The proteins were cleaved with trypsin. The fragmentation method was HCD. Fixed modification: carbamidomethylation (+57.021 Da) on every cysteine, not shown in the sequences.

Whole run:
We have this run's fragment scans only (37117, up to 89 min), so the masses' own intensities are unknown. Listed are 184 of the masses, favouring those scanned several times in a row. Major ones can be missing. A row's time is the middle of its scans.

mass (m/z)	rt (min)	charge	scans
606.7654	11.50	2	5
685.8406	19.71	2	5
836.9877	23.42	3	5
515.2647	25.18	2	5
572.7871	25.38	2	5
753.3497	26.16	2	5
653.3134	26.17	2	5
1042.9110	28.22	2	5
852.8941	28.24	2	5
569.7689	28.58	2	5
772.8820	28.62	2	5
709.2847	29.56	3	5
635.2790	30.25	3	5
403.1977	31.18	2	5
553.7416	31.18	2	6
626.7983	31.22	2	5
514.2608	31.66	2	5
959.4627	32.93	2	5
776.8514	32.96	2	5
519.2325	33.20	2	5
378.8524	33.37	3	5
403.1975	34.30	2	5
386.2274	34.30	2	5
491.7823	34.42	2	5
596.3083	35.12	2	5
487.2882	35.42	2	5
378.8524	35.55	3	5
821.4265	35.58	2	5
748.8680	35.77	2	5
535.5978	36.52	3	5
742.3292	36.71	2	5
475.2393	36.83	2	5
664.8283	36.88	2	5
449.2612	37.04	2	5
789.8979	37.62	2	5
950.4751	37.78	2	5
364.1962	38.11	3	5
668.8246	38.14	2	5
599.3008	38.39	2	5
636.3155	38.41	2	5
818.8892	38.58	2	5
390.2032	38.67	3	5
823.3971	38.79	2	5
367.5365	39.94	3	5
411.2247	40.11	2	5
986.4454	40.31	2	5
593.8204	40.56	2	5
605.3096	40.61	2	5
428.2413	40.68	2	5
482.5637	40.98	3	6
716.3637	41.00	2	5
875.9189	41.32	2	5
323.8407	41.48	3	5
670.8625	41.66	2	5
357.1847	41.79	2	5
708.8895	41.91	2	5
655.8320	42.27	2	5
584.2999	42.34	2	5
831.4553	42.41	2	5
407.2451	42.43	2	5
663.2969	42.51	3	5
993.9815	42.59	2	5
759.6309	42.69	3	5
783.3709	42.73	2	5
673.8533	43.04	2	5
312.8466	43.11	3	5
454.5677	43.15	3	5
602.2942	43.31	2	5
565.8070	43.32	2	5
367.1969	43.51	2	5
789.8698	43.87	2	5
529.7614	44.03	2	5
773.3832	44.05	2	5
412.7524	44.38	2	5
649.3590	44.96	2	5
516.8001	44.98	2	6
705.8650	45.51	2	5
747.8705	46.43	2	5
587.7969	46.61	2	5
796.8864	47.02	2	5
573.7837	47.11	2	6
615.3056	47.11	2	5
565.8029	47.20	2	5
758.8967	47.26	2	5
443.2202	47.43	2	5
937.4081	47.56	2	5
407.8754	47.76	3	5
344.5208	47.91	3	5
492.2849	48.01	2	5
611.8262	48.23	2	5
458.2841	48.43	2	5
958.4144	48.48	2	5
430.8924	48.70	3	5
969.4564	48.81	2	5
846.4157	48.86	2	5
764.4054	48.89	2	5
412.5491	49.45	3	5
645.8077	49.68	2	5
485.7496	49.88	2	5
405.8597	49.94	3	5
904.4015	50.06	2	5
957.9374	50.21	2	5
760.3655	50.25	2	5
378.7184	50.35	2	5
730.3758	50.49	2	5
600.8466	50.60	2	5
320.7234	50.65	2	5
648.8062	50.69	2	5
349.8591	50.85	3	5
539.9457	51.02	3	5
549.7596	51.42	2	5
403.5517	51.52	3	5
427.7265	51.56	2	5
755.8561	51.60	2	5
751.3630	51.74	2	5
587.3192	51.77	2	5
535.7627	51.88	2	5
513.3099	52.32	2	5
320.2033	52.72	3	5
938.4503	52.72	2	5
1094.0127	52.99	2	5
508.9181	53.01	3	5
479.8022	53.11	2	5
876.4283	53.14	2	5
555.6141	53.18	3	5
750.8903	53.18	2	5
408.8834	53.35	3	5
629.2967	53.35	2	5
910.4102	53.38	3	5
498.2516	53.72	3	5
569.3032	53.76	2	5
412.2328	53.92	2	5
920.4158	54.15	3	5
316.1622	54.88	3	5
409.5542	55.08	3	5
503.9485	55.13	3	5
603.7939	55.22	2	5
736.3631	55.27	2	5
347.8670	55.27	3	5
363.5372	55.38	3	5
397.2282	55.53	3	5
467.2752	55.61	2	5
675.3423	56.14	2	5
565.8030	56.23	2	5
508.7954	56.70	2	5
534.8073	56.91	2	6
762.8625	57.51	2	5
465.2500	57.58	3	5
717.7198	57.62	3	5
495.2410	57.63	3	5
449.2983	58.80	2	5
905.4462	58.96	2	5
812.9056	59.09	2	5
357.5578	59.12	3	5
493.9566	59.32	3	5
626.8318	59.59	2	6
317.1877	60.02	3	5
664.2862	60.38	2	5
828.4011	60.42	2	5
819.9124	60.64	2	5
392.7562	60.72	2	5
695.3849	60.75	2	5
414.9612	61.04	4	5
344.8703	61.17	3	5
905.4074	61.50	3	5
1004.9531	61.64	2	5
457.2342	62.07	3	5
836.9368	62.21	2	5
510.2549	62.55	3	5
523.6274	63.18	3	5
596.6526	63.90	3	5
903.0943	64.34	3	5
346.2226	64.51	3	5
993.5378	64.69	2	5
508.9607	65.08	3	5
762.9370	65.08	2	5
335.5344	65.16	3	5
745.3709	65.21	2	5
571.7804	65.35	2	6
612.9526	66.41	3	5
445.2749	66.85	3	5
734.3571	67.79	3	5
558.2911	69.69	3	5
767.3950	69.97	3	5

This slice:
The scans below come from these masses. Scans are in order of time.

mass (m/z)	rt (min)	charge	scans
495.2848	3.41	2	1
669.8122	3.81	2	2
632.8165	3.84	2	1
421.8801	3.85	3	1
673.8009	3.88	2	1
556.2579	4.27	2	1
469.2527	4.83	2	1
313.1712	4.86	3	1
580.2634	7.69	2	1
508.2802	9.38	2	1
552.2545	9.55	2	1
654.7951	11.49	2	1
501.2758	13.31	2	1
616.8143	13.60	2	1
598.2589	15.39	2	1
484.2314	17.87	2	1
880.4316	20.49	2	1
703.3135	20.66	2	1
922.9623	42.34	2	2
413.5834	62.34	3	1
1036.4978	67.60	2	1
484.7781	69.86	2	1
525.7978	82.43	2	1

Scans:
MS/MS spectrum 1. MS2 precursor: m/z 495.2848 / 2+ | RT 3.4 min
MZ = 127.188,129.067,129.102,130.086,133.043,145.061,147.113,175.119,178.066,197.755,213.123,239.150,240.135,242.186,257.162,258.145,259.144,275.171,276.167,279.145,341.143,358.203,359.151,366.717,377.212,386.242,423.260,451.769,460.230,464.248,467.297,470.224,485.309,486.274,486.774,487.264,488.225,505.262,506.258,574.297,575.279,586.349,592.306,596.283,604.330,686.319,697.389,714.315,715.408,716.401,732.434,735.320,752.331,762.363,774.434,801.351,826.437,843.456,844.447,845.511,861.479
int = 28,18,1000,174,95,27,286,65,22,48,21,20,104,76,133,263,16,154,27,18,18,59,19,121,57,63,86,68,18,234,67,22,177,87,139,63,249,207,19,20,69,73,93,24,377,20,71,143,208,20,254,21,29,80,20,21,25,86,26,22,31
Sequence: KKEVETQK
Assignment confidence: highly likely
Other contenders: KEKVETQK, less likely
Labelled peaks for the leading candidate: y1 147.11 | y2 275.17 | y4 505.26 | y5 604.33 | b3 386.24 | b4 485.31 | b6 715.41 | b6++ 358.20 | b7 843.46 | y1-H2O 129.10 | y1-NH3 130.09 | y2-H2O 257.16 | y2-NH3 258.15 | y7-NH3 844.45 | b4-H2O 467.30 | b6-H2O 697.39 | b7-NH3 826.44 | parent-NH3++ 486.77

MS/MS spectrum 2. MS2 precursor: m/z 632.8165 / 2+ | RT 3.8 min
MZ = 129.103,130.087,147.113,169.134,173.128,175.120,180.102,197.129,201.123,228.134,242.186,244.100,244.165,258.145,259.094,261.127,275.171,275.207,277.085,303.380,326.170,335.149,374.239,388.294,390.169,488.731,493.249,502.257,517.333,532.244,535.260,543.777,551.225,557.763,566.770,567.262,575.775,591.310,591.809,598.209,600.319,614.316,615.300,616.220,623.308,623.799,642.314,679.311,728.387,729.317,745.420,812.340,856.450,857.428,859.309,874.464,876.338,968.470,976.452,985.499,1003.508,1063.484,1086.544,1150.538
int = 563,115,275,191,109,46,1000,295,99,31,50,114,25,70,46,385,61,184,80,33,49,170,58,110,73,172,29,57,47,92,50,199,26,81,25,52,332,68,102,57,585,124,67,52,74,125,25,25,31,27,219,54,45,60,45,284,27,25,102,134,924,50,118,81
Sequence: LM(+15.99)EENNELKK at M+1
Assignment confidence: almost certain
Labelled peaks: y1 147.11 | y2 275.21 | y3 388.29 | y4 517.33 | y6 745.42 | y7 874.46 | y8 1003.51 | y8++ 502.26 | y9 1150.54 | y9++ 575.78 | b2 261.13 | b3 390.17 | b7 876.34 | y1-H2O 129.10 | y1-NH3 130.09 | y6-NH3 728.39 | y7-H2O 856.45 | y8-H2O 985.50 | y8-H2O++ 493.25 | y9-CH4SO 1086.54 | y9-CH4SO++ 543.78 | y9-H2O++ 566.77 | y9-NH3++ 567.26 | b2-CH4SO 197.13 | b3-CH4SO 326.17 | b7-CH4SO 812.34 | b7-NH3 859.31 | parent-CH4SO++ 600.32 | parent-H2O++ 623.31 | parent-NH3++ 623.80 | internal-LK 242.19 | internal-EE 259.09 | internal-M(+15.99)E 277.09

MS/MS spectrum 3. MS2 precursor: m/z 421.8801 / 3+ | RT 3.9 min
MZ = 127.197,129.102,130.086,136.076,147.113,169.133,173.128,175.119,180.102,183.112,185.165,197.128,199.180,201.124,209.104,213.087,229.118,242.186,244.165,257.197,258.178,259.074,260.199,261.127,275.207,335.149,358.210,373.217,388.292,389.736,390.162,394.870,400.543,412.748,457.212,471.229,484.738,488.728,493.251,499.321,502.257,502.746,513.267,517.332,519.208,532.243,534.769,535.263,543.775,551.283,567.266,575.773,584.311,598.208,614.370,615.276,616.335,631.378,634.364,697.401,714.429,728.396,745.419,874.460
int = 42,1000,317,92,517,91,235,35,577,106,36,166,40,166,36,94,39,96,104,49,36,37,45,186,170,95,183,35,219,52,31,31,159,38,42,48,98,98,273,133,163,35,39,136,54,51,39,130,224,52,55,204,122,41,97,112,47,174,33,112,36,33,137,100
Sequence: LM(+15.99)EENNELKK
Assignment confidence: almost certain
Labelled peaks: y1 147.11 | y2 275.21 | y3 388.29 | y4 517.33 | y5 631.38 | y6 745.42 | y6++ 373.22 | y7 874.46 | y8++ 502.26 | y9++ 575.77 | b2 261.13 | b4 519.21 | y1-H2O 129.10 | y1-NH3 130.09 | y2-H2O 257.20 | y2-NH3 258.18 | y4-H2O 499.32 | y6-NH3 728.40 | y8-H2O++ 493.25 | y9-CH4SO++ 543.78 | y9-NH3++ 567.27 | b2-CH4SO 197.13 | parent-CH4SO+++ 400.54

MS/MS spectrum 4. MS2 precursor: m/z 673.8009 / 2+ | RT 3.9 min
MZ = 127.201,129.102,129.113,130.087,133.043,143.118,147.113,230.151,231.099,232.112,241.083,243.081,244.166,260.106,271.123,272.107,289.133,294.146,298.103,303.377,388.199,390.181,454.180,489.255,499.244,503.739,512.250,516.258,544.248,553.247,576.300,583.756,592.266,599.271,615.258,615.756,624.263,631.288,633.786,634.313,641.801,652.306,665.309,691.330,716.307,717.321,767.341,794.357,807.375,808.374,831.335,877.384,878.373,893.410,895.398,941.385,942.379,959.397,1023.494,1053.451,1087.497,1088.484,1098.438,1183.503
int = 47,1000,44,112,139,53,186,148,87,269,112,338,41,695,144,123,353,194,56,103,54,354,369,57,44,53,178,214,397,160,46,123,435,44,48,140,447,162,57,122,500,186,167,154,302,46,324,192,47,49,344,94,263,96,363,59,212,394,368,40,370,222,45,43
Sequence: VCKQDYVCM(+15.99)K
Assignment confidence: almost certain
Labelled peaks: y1 147.11 | y2 294.15 | y3 454.18 | y4 553.25 | y5 716.31 | y6 831.34 | y7 959.40 | y8 1087.50 | y8++ 544.25 | y9++ 624.26 | b2 260.11 | b3 388.20 | b4 516.26 | b5 631.29 | b6 794.36 | b7 893.41 | b8 1053.45 | y1-H2O 129.10 | y1-NH3 130.09 | y2-CH4SO 230.15 | y3-CH4SO 390.18 | y6-CH4SO 767.34 | y7-CH4SO 895.40 | y7-H2O 941.39 | y7-NH3 942.38 | y8-CH4SO 1023.49 | y8-CH4SO++ 512.25 | y9-CH4SO++ 592.27 | y9-H2O++ 615.26 | y9-NH3++ 615.76 | a2 232.11 | parent-CH4SO++ 641.80 | internal-CK 289.13 | C(cam) immonium 133.04

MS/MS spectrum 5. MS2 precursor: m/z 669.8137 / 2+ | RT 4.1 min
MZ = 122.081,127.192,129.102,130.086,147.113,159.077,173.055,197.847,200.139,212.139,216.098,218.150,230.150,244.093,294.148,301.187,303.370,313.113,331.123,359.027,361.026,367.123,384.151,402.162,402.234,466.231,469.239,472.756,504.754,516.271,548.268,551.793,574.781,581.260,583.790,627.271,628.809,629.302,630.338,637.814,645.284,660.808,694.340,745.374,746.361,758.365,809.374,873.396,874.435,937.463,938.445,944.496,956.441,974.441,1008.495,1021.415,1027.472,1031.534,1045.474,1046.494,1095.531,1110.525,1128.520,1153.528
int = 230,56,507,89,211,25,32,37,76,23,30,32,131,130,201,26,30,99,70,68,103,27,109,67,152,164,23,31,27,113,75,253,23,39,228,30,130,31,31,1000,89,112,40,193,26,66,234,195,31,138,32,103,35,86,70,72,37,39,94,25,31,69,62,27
Sequence: GDASAKDIDTAM(+15.99)K
Assignment confidence: almost certain
Labelled peaks: y1 147.11 | y2 294.15 | y4 466.23 | y5 581.26 | y6 694.34 | y7 809.37 | y8 937.46 | y8++ 469.24 | y9 1008.50 | y9++ 504.75 | y10 1095.53 | y10++ 548.27 | y11++ 583.79 | b2 173.06 | b3 244.09 | b4 331.12 | b5 402.16 | b7 645.28 | b8 758.37 | b9 873.40 | b10 974.44 | b11 1045.47 | y1-H2O 129.10 | y1-NH3 130.09 | y2-CH4SO 230.15 | y3-CH4SO 301.19 | y4-CH4SO 402.23 | y7-CH4SO 745.37 | y9-CH4SO 944.50 | y9-CH4SO++ 472.76 | y10-CH4SO 1031.53 | y10-CH4SO++ 516.27 | y11-CH4SO++ 551.79 | y11-H2O++ 574.78 | b4-H2O 313.11 | b5-H2O 384.15 | b7-H2O 627.27 | b10-H2O 956.44 | b11-H2O 1027.47 | b12-CH4SO 1128.52 | a3 216.10 | parent-CH4SO++ 637.81 | parent-H2O++ 660.81 | internal-AS 159.08 | internal-AK 200.14

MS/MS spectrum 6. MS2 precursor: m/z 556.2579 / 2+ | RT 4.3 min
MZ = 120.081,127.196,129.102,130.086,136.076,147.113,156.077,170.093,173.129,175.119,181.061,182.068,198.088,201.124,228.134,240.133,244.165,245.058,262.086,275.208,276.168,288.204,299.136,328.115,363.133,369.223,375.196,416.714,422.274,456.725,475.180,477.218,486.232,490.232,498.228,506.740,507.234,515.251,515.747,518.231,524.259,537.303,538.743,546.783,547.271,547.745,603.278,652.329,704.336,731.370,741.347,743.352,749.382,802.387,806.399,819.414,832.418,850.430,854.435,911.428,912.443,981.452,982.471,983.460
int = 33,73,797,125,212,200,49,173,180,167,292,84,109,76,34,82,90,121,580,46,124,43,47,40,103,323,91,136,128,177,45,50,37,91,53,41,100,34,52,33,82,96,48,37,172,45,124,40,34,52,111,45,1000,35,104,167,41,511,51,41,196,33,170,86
Sequence: unknown

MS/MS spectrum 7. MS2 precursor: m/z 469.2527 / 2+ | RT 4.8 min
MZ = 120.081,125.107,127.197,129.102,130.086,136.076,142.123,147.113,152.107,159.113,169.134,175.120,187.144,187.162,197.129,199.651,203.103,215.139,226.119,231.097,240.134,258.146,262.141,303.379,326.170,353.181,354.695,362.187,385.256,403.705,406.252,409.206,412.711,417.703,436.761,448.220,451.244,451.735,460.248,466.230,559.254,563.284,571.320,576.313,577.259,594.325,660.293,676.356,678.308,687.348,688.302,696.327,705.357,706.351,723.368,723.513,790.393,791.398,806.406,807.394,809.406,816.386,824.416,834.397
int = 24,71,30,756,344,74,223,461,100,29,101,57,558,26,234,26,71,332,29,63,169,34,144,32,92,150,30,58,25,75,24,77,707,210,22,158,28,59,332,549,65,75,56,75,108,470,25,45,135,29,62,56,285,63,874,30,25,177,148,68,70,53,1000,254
Sequence: LTEKGFDK
Assignment confidence: almost certain
Labelled peaks: y1 147.11 | y2 262.14 | y3 409.21 | y4 466.23 | y5 594.33 | y6 723.37 | y6++ 362.19 | y7 824.42 | y7++ 412.71 | b2 215.14 | b7 791.40 | y1-H2O 129.10 | y1-NH3 130.09 | y4-H2O 448.22 | y5-H2O 576.31 | y6-H2O 705.36 | y6-H2O++ 353.18 | y7-H2O 806.41 | y7-NH3 807.39 | y7-H2O++ 403.71 | b2-H2O 197.13 | b3-H2O 326.17 | a2 187.14 | parent-H2O++ 460.25 | internal-TE-CO 203.10 | internal-TE 231.10 | internal-EK-H2O 240.13 | internal-EK 258.15 | F immonium 120.08

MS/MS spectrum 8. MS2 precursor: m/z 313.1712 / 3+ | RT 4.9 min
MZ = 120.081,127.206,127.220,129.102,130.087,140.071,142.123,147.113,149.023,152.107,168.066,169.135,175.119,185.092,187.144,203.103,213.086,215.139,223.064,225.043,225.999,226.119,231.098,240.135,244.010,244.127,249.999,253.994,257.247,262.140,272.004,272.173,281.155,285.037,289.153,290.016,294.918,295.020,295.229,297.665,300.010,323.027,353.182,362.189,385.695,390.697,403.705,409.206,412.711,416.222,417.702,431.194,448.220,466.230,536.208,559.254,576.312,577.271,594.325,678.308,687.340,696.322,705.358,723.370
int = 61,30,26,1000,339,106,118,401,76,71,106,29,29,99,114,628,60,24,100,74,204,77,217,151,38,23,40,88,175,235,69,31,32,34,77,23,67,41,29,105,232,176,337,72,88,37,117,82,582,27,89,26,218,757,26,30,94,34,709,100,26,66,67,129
Same neutral mass as scan 7, at another charge and at about the same time. The peaks in common include that scan's y1, y2, y3, y4, y5, y6, y6++ and y7++.
Sequence: LTEKGFDK
Assignment confidence: almost certain
Labelled peaks: y1 147.11 | y2 262.14 | y3 409.21 | y4 466.23 | y5 594.33 | y5++ 297.67 | y6 723.37 | y6++ 362.19 | y7++ 412.71 | b2 215.14 | y1-H2O 129.10 | y1-NH3 130.09 | y2-H2O 244.13 | y4-H2O 448.22 | y5-H2O 576.31 | y5-NH3++ 289.15 | y6-H2O 705.36 | y6-H2O++ 353.18 | y7-H2O++ 403.71 | a2 187.14 | internal-TE-CO 203.10 | internal-TE-H2O 213.09 | internal-TE 231.10 | F immonium 120.08

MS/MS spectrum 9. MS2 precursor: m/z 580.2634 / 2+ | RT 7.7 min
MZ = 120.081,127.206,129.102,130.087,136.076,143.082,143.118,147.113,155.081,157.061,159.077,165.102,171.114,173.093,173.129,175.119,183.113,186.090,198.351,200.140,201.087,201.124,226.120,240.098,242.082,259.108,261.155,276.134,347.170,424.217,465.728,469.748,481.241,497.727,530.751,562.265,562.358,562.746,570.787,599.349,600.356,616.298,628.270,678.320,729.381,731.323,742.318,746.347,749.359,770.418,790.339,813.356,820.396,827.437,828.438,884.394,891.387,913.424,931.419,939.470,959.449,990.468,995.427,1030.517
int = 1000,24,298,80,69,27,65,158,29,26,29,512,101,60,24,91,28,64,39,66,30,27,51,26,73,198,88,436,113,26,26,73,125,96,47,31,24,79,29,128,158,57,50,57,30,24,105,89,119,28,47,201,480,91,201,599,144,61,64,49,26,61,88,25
Sequence: FQAANM(+15.99)GYNK
Assignment confidence: almost certain
Labelled peaks: y1 147.11 | y2 261.16 | y3 424.22 | y4 481.24 | y5 628.27 | y6 742.32 | y7 813.36 | y8 884.39 | b2 276.13 | b3 347.17 | y1-H2O 129.10 | y1-NH3 130.09 | y6-CH4SO 678.32 | y7-CH4SO 749.36 | y8-CH4SO 820.40 | y9-NH3 995.43 | b2-NH3 259.11 | internal-AA 143.08 | F immonium 120.08 | Y immonium 136.08

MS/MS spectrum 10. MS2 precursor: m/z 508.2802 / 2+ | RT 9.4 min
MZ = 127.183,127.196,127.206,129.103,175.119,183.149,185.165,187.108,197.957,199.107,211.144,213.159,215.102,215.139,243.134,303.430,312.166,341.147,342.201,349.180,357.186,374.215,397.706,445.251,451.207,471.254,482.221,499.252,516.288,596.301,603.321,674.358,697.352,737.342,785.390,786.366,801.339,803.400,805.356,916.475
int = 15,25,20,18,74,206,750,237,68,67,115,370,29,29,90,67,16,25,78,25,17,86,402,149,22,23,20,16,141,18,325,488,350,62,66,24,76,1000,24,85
Sequence: VLEASAAAQR
Assignment confidence: almost certain
Labelled peaks: y1 175.12 | y3 374.22 | y4 445.25 | y5 516.29 | y6 603.32 | y7 674.36 | y8 803.40 | y9 916.48 | b2 213.16 | b3 342.20 | y3-NH3 357.19 | y8-H2O 785.39 | y8-NH3 786.37 | a2 185.17 | internal-LE-CO 215.14 | internal-LE 243.13

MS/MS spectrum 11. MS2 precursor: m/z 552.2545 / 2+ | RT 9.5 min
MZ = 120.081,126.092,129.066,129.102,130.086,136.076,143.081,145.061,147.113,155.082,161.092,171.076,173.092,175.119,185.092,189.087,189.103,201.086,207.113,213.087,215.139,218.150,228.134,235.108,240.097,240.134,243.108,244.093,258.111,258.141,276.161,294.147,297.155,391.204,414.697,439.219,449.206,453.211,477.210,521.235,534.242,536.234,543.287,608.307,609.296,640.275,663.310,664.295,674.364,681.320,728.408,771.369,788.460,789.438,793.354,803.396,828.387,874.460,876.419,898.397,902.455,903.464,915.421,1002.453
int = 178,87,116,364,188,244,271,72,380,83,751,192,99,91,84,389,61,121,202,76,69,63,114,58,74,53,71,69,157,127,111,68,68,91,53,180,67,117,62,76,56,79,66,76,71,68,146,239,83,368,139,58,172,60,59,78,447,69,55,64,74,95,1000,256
Sequence: TSSFQNYEK
Assignment confidence: almost certain
Labelled peaks: y1 147.11 | y3 439.22 | y5 681.32 | y6 828.39 | y6++ 414.70 | y7 915.42 | y8 1002.45 | b2 189.09 | y1-H2O 129.10 | y1-NH3 130.09 | y4-NH3 536.23 | y5-H2O 663.31 | y5-NH3 664.30 | y7-NH3 898.40 | y7-H2O++ 449.21 | b2-H2O 171.08 | b3-H2O 258.11 | a2 161.09 | internal-SF-CO 207.11 | internal-SF 235.11 | internal-QN 243.11 | internal-SFQN 477.21 | F immonium 120.08 | Y immonium 136.08

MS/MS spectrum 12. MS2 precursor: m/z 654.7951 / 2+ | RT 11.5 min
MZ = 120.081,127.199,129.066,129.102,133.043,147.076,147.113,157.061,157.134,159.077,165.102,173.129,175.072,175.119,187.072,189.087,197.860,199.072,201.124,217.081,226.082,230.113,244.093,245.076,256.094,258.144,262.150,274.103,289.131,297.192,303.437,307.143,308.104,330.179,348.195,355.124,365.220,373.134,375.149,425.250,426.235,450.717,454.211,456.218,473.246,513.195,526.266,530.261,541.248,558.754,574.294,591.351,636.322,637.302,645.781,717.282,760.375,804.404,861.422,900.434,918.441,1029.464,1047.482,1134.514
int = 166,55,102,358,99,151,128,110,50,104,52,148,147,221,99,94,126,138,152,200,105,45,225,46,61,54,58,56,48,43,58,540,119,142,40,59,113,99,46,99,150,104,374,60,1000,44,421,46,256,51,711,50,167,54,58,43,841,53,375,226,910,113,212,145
Sequence: SSSEGTWTPNSR
Assignment confidence: almost certain
Labelled peaks: y1 175.12 | y2 262.15 | y4 473.25 | y5 574.29 | y6 760.38 | y7 861.42 | y8 918.44 | y9 1047.48 | y10 1134.51 | b2 175.07 | y4-NH3 456.22 | y8-H2O 900.43 | y8-H2O++ 450.72 | y9-H2O 1029.46 | y10-H2O++ 558.75 | b2-H2O 157.06 | b3-H2O 244.09 | b4-H2O 373.13 | b7-H2O 717.28 | a2 147.08 | internal-GT 159.08 | internal-EG 187.07 | internal-SE-CO 189.09 | internal-SE-H2O 199.07 | internal-SE 217.08 | internal-SEG-H2O 256.09 | internal-SEG 274.10 | internal-SEGT 375.15

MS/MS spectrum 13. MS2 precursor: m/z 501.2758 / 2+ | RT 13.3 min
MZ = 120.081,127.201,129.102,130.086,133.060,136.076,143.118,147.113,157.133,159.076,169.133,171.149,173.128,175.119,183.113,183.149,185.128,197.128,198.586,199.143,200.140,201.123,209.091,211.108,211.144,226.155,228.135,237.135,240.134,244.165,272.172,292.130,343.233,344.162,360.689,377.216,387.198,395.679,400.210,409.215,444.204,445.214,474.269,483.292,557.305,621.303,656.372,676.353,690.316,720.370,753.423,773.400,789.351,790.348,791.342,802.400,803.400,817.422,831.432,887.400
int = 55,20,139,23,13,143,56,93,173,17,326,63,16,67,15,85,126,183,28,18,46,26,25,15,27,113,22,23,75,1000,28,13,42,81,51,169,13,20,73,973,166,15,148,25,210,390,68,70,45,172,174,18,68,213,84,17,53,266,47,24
Sequence: LAPVM(+15.99)TTPR
Assignment confidence: almost certain
Labelled peaks: y1 175.12 | y2 272.17 | y4 474.27 | y5 621.30 | y6 720.37 | y6++ 360.69 | y7 817.42 | y7++ 409.22 | b2 185.13 | y5-CH4SO 557.31 | y6-CH4SO 656.37 | y7-CH4SO 753.42 | y7-CH4SO++ 377.22 | y7-H2O++ 400.21 | a2 157.13 | internal-PVM(+15.99) 344.16 | internal-PVM(+15.99)T 445.21

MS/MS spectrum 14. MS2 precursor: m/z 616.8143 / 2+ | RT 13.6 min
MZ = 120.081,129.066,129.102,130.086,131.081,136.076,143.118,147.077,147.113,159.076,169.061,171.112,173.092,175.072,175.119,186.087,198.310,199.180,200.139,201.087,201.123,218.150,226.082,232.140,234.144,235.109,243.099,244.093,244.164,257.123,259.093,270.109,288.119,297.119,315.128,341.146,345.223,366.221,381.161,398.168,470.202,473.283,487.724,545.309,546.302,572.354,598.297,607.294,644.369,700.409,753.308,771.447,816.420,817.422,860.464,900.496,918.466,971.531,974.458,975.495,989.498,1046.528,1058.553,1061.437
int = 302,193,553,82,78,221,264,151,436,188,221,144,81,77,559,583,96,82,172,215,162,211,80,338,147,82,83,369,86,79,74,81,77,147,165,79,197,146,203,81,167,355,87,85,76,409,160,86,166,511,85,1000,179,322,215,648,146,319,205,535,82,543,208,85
Sequence: SSSAEAQVQIGR
Assignment confidence: almost certain
Labelled peaks: y1 175.12 | y2 232.14 | y3 345.22 | y4 473.28 | y5 572.35 | y6 700.41 | y7 771.45 | y8 900.50 | y9 971.53 | y10 1058.55 | b2 175.07 | b3-H2O 244.09 | b4-H2O 315.13 | a2 147.08 | internal-SAE-H2O 270.11 | internal-SAE 288.12

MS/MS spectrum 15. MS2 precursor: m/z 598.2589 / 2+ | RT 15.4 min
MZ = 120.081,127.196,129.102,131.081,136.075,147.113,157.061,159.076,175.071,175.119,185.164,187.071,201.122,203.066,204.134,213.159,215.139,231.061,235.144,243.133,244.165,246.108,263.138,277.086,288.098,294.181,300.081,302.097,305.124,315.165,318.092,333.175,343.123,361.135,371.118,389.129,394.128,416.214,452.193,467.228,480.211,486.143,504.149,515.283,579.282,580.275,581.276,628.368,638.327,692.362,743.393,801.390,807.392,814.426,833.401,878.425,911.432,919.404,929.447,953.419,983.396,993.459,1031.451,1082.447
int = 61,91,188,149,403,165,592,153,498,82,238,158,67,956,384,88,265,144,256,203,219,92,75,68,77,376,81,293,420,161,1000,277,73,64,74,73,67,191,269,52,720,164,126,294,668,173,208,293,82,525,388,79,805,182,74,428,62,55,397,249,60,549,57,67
Sequence: SDDADLVM(+15.99)EGK
Assignment confidence: almost certain
Labelled peaks: y1 147.11 | y2 204.13 | y3 333.18 | y4 480.21 | y5 579.28 | y6 692.36 | y7 807.39 | y8 878.43 | y9 993.46 | b2 203.07 | b3 318.09 | b4 389.13 | b5 504.15 | y1-H2O 129.10 | y3-H2O 315.17 | y4-CH4SO 416.21 | y5-CH4SO 515.28 | y6-CH4SO 628.37 | y7-CH4SO 743.39 | y8-CH4SO 814.43 | b3-H2O 300.08 | b4-H2O 371.12 | b5-H2O 486.14 | a2 175.07 | a4 361.14 | internal-DA-CO 159.08 | internal-LV-CO 185.16 | internal-DA 187.07 | internal-LV 213.16 | internal-DD 231.06 | internal-M(+15.99)E 277.09 | internal-DDA 302.10

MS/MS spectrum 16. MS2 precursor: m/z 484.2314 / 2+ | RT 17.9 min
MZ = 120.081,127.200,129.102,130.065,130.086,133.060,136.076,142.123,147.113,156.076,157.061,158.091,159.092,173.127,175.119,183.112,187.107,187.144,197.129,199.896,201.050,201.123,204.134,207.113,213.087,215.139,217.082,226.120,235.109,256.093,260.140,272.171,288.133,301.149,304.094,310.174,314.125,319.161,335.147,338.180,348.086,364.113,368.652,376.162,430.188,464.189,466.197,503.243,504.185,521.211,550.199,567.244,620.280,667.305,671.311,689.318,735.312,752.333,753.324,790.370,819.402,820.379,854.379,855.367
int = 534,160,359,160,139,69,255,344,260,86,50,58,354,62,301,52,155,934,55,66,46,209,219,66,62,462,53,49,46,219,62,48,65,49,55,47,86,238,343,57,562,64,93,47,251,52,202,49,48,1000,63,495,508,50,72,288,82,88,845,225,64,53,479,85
Sequence: ITWTM(+15.99)N(+0.98)GK
Assignment confidence: almost certain
Labelled peaks: y1 147.11 | y2 204.13 | y3 319.16 | y4 466.20 | y5 567.24 | y6 753.32 | y7 854.38 | b2 215.14 | y1-H2O 129.10 | y1-NH3 130.09 | y2-NH3 187.11 | y3-H2O 301.15 | y5-CH4SO 503.24 | y6-H2O 735.31 | y6-NH3++ 368.65 | y7-CH4SO 790.37 | b2-H2O 197.13 | a2 187.14 | internal-WTM(+15.99)N(+0.98) 550.20 | W immonium 159.09

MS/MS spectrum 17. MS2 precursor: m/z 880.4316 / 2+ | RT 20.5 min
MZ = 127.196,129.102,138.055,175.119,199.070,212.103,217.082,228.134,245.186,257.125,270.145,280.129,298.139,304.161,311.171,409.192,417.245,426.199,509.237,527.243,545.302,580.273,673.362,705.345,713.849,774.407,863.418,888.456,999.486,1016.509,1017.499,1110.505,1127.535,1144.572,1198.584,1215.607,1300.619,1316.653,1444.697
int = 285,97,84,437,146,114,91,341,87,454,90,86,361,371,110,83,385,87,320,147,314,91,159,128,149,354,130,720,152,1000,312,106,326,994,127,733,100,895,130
Sequence: ESVQTAQQNTQQIER
Assignment confidence: almost certain
Labelled peaks: y1 175.12 | y2 304.16 | y3 417.25 | y4 545.30 | y5 673.36 | y6 774.41 | y7 888.46 | y8 1016.51 | y9 1144.57 | y10 1215.61 | y11 1316.65 | y12 1444.70 | b2 217.08 | y8-NH3 999.49 | y9-NH3 1127.54 | y10-NH3 1198.58 | y12-H2O++ 713.85 | b2-H2O 199.07 | b3-H2O 298.14 | b4-H2O 426.20 | b5-H2O 527.24 | internal-VQ 228.13 | internal-QQ 257.13

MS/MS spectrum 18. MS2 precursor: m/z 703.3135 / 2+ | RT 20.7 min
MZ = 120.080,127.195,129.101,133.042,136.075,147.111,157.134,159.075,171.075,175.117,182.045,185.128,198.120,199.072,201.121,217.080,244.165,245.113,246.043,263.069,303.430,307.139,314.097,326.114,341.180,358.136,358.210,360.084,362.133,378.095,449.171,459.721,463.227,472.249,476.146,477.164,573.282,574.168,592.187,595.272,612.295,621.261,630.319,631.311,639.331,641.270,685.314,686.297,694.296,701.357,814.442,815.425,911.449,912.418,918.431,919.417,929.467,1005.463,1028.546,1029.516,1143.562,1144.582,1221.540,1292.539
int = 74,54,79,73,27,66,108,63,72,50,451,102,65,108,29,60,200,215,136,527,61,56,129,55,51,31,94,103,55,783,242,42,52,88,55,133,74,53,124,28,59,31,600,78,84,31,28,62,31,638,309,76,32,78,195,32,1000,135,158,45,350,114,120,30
Sequence: DM(+15.99)DVDLAGTNNPK
Assignment confidence: highly likely
Labelled peaks: y1 147.11 | y2 244.17 | y3 358.21 | y4 472.25 | y6 630.32 | y7 701.36 | y8 814.44 | y9 929.47 | y11 1143.56 | b2 263.07 | b3 378.10 | b4 477.16 | b5 592.19 | y1-H2O 129.10 | y3-NH3 341.18 | y9-H2O 911.45 | b2-CH4SO 199.07 | b3-CH4SO 314.10 | b3-H2O 360.08 | a4 449.17 | internal-LA-CO 157.13 | internal-GT 159.08 | internal-LA 185.13

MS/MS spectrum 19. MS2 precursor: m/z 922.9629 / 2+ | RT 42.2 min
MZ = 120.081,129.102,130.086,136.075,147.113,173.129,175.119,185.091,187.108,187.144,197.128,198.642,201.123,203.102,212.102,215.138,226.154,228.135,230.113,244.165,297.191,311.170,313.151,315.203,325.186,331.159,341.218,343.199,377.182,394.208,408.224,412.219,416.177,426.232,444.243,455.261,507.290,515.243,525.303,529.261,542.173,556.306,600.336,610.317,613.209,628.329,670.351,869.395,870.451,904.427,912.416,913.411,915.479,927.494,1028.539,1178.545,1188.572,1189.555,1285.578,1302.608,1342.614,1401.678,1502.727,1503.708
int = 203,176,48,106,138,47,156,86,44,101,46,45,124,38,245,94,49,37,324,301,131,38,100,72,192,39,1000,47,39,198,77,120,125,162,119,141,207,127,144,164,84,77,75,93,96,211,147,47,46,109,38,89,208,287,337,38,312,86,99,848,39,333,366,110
Sequence: GATITVNCTGSLNTNPPK
Assignment confidence: almost certain
Labelled peaks: y1 147.11 | y2 244.17 | y3 341.22 | y4 455.26 | y5 556.31 | y6 670.35 | y9 927.49 | y10 1028.54 | y11 1188.57 | y12 1302.61 | y13 1401.68 | y14 1502.73 | b3 230.11 | b4 343.20 | b5 444.24 | y1-H2O 129.10 | y1-NH3 130.09 | y2-H2O 226.15 | y12-NH3 1285.58 | b3-H2O 212.10 | b4-H2O 325.19 | b5-H2O 426.23 | b6-H2O 525.30 | a4 315.20 | internal-TV-CO 173.13 | internal-TI-CO 187.14 | internal-TI-H2O 197.13 | internal-TV 201.12 | internal-TI 215.14 | internal-LN 228.14 | internal-TNP 313.15

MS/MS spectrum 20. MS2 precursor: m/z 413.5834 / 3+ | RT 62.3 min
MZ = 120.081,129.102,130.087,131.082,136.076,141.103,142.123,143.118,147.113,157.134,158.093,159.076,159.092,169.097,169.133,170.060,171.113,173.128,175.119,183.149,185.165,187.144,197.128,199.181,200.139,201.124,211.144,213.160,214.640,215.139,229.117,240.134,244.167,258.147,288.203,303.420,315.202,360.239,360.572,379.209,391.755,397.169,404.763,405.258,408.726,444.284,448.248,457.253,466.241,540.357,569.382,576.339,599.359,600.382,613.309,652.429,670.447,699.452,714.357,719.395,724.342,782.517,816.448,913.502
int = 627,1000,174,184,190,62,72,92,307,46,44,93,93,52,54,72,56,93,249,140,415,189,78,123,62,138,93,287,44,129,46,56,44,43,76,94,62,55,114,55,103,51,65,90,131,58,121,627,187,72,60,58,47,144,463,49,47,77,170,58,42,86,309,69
Sequence: VLIPPSDIKEK
Assignment confidence: almost certain
Labelled peaks: y1 147.11 | y6 719.40 | y7 816.45 | y7++ 408.73 | y8 913.50 | y8++ 457.25 | b2 213.16 | y1-H2O 129.10 | y1-NH3 130.09 | y2-H2O 258.15 | y8-H2O++ 448.25 | a2 185.17 | internal-PPSD 397.17

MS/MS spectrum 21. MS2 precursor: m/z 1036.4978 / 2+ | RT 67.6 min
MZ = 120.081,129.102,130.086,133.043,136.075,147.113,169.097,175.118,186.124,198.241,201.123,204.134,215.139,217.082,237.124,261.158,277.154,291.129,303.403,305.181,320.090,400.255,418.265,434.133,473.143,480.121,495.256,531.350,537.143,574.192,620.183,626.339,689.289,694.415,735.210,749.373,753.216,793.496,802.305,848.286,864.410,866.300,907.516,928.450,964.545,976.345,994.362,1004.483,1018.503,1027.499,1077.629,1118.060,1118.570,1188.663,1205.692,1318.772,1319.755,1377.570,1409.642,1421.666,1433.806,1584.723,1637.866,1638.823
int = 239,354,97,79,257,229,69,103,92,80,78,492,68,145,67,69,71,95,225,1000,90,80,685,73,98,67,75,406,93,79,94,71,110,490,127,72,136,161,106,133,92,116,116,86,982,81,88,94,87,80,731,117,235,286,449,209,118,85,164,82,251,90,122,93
Sequence: TDGCGM(+15.99)DLQLGNVYLLTGK at M+1
Assignment confidence: almost certain
Labelled peaks: y1 147.11 | y2 204.13 | y3 305.18 | y4 418.27 | y5 531.35 | y6 694.42 | y8 907.52 | y9 964.55 | y10 1077.63 | y11 1205.69 | y12 1318.77 | y13 1433.81 | y15 1637.87 | b2 217.08 | b4 434.13 | b7 753.22 | b8 866.30 | b9 994.36 | b13 1377.57 | y1-H2O 129.10 | y1-NH3 130.09 | y2-H2O 186.12 | y4-H2O 400.26 | y11-NH3 1188.66 | b5-H2O 473.14 | b6-CH4SO 574.19 | b6-H2O 620.18 | b7-H2O 735.21 | b8-CH4SO 802.31 | b8-H2O 848.29 | b9-H2O 976.35 | internal-LT 215.14 | internal-YL 277.15 | internal-GM(+15.99)D 320.09 | internal-CGM(+15.99)D 480.12 | C(cam) immonium 133.04 | Y immonium 136.08

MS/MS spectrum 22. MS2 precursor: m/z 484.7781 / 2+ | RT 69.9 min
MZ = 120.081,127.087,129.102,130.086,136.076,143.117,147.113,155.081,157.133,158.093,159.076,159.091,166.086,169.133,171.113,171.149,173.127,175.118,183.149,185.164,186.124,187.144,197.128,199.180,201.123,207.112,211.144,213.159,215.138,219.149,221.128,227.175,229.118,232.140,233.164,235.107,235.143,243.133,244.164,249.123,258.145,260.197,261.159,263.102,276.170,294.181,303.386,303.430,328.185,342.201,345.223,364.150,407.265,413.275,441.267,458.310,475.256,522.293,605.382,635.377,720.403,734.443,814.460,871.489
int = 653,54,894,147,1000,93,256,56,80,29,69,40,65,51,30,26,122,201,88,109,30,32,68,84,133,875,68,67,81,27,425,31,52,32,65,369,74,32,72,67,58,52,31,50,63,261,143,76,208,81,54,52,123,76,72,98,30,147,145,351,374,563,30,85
Sequence: AYVLDIFK
Assignment confidence: almost certain
Labelled peaks: y1 147.11 | y2 294.18 | y3 407.27 | y4 522.29 | y5 635.38 | y6 734.44 | b2 235.11 | y1-H2O 129.10 | y1-NH3 130.09 | y2-H2O 276.17 | a2 207.11 | internal-VL-CO 185.16 | internal-LD-CO 201.12 | internal-VL 213.16 | internal-LD 229.12 | internal-IF-CO 233.16 | internal-IF 261.16 | internal-VLD 328.19 | internal-LDI 342.20 | internal-VLDI 441.27 | F immonium 120.08 | Y immonium 136.08
Probable second peptide in the scan: TFDFILGR, 2+, precursor 484.76. Ions: y1 175.12 | y2 232.14 | b2 249.12 | y3 345.22 | b3 364.15 | y4 458.31 | y6 720.40

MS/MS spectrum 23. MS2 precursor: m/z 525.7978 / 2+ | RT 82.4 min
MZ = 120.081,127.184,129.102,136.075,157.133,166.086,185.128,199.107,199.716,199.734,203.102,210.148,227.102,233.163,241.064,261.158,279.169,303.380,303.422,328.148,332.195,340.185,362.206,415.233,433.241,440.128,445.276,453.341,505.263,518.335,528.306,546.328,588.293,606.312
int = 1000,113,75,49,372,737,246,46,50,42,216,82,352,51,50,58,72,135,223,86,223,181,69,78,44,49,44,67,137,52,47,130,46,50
Sequence: AIFLTPEIF
Assignment confidence: almost certain
Labelled peaks: y1 166.09 | y2 279.17 | y4 505.26 | y5 606.31 | b2 185.13 | b3 332.20 | b4 445.28 | b5 546.33 | y2-H2O 261.16 | y5-H2O 588.29 | a2 157.13 | a5 518.34 | internal-TP 199.11 | internal-PE 227.10 | internal-TPE 328.15 | internal-PEI 340.19 | internal-FLT 362.21 | F immonium 120.08

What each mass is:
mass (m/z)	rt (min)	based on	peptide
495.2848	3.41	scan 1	KKEVETQK
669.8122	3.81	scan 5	GDASAKDIDTAM(+15.99)K
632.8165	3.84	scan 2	LM(+15.99)EENNELKK at M+1
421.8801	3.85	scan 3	LM(+15.99)EENNELKK
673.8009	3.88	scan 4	VCKQDYVCM(+15.99)K
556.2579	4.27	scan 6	no label
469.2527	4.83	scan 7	LTEKGFDK
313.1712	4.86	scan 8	LTEKGFDK
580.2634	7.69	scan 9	FQAANM(+15.99)GYNK
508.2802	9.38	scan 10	VLEASAAAQR
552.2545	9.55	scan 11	TSSFQNYEK
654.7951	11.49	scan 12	SSSEGTWTPNSR
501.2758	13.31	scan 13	LAPVM(+15.99)TTPR
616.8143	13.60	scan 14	SSSAEAQVQIGR
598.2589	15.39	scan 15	SDDADLVM(+15.99)EGK
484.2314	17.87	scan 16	ITWTM(+15.99)N(+0.98)GK
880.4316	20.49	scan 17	ESVQTAQQNTQQIER
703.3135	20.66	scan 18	DM(+15.99)DVDLAGTNNPK
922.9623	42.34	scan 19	GATITVNCTGSLNTNPPK
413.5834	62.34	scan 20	VLIPPSDIKEK
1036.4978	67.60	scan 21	TDGCGM(+15.99)DLQLGNVYLLTGK at M+1
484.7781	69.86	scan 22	AYVLDIFK
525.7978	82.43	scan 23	AIFLTPEIF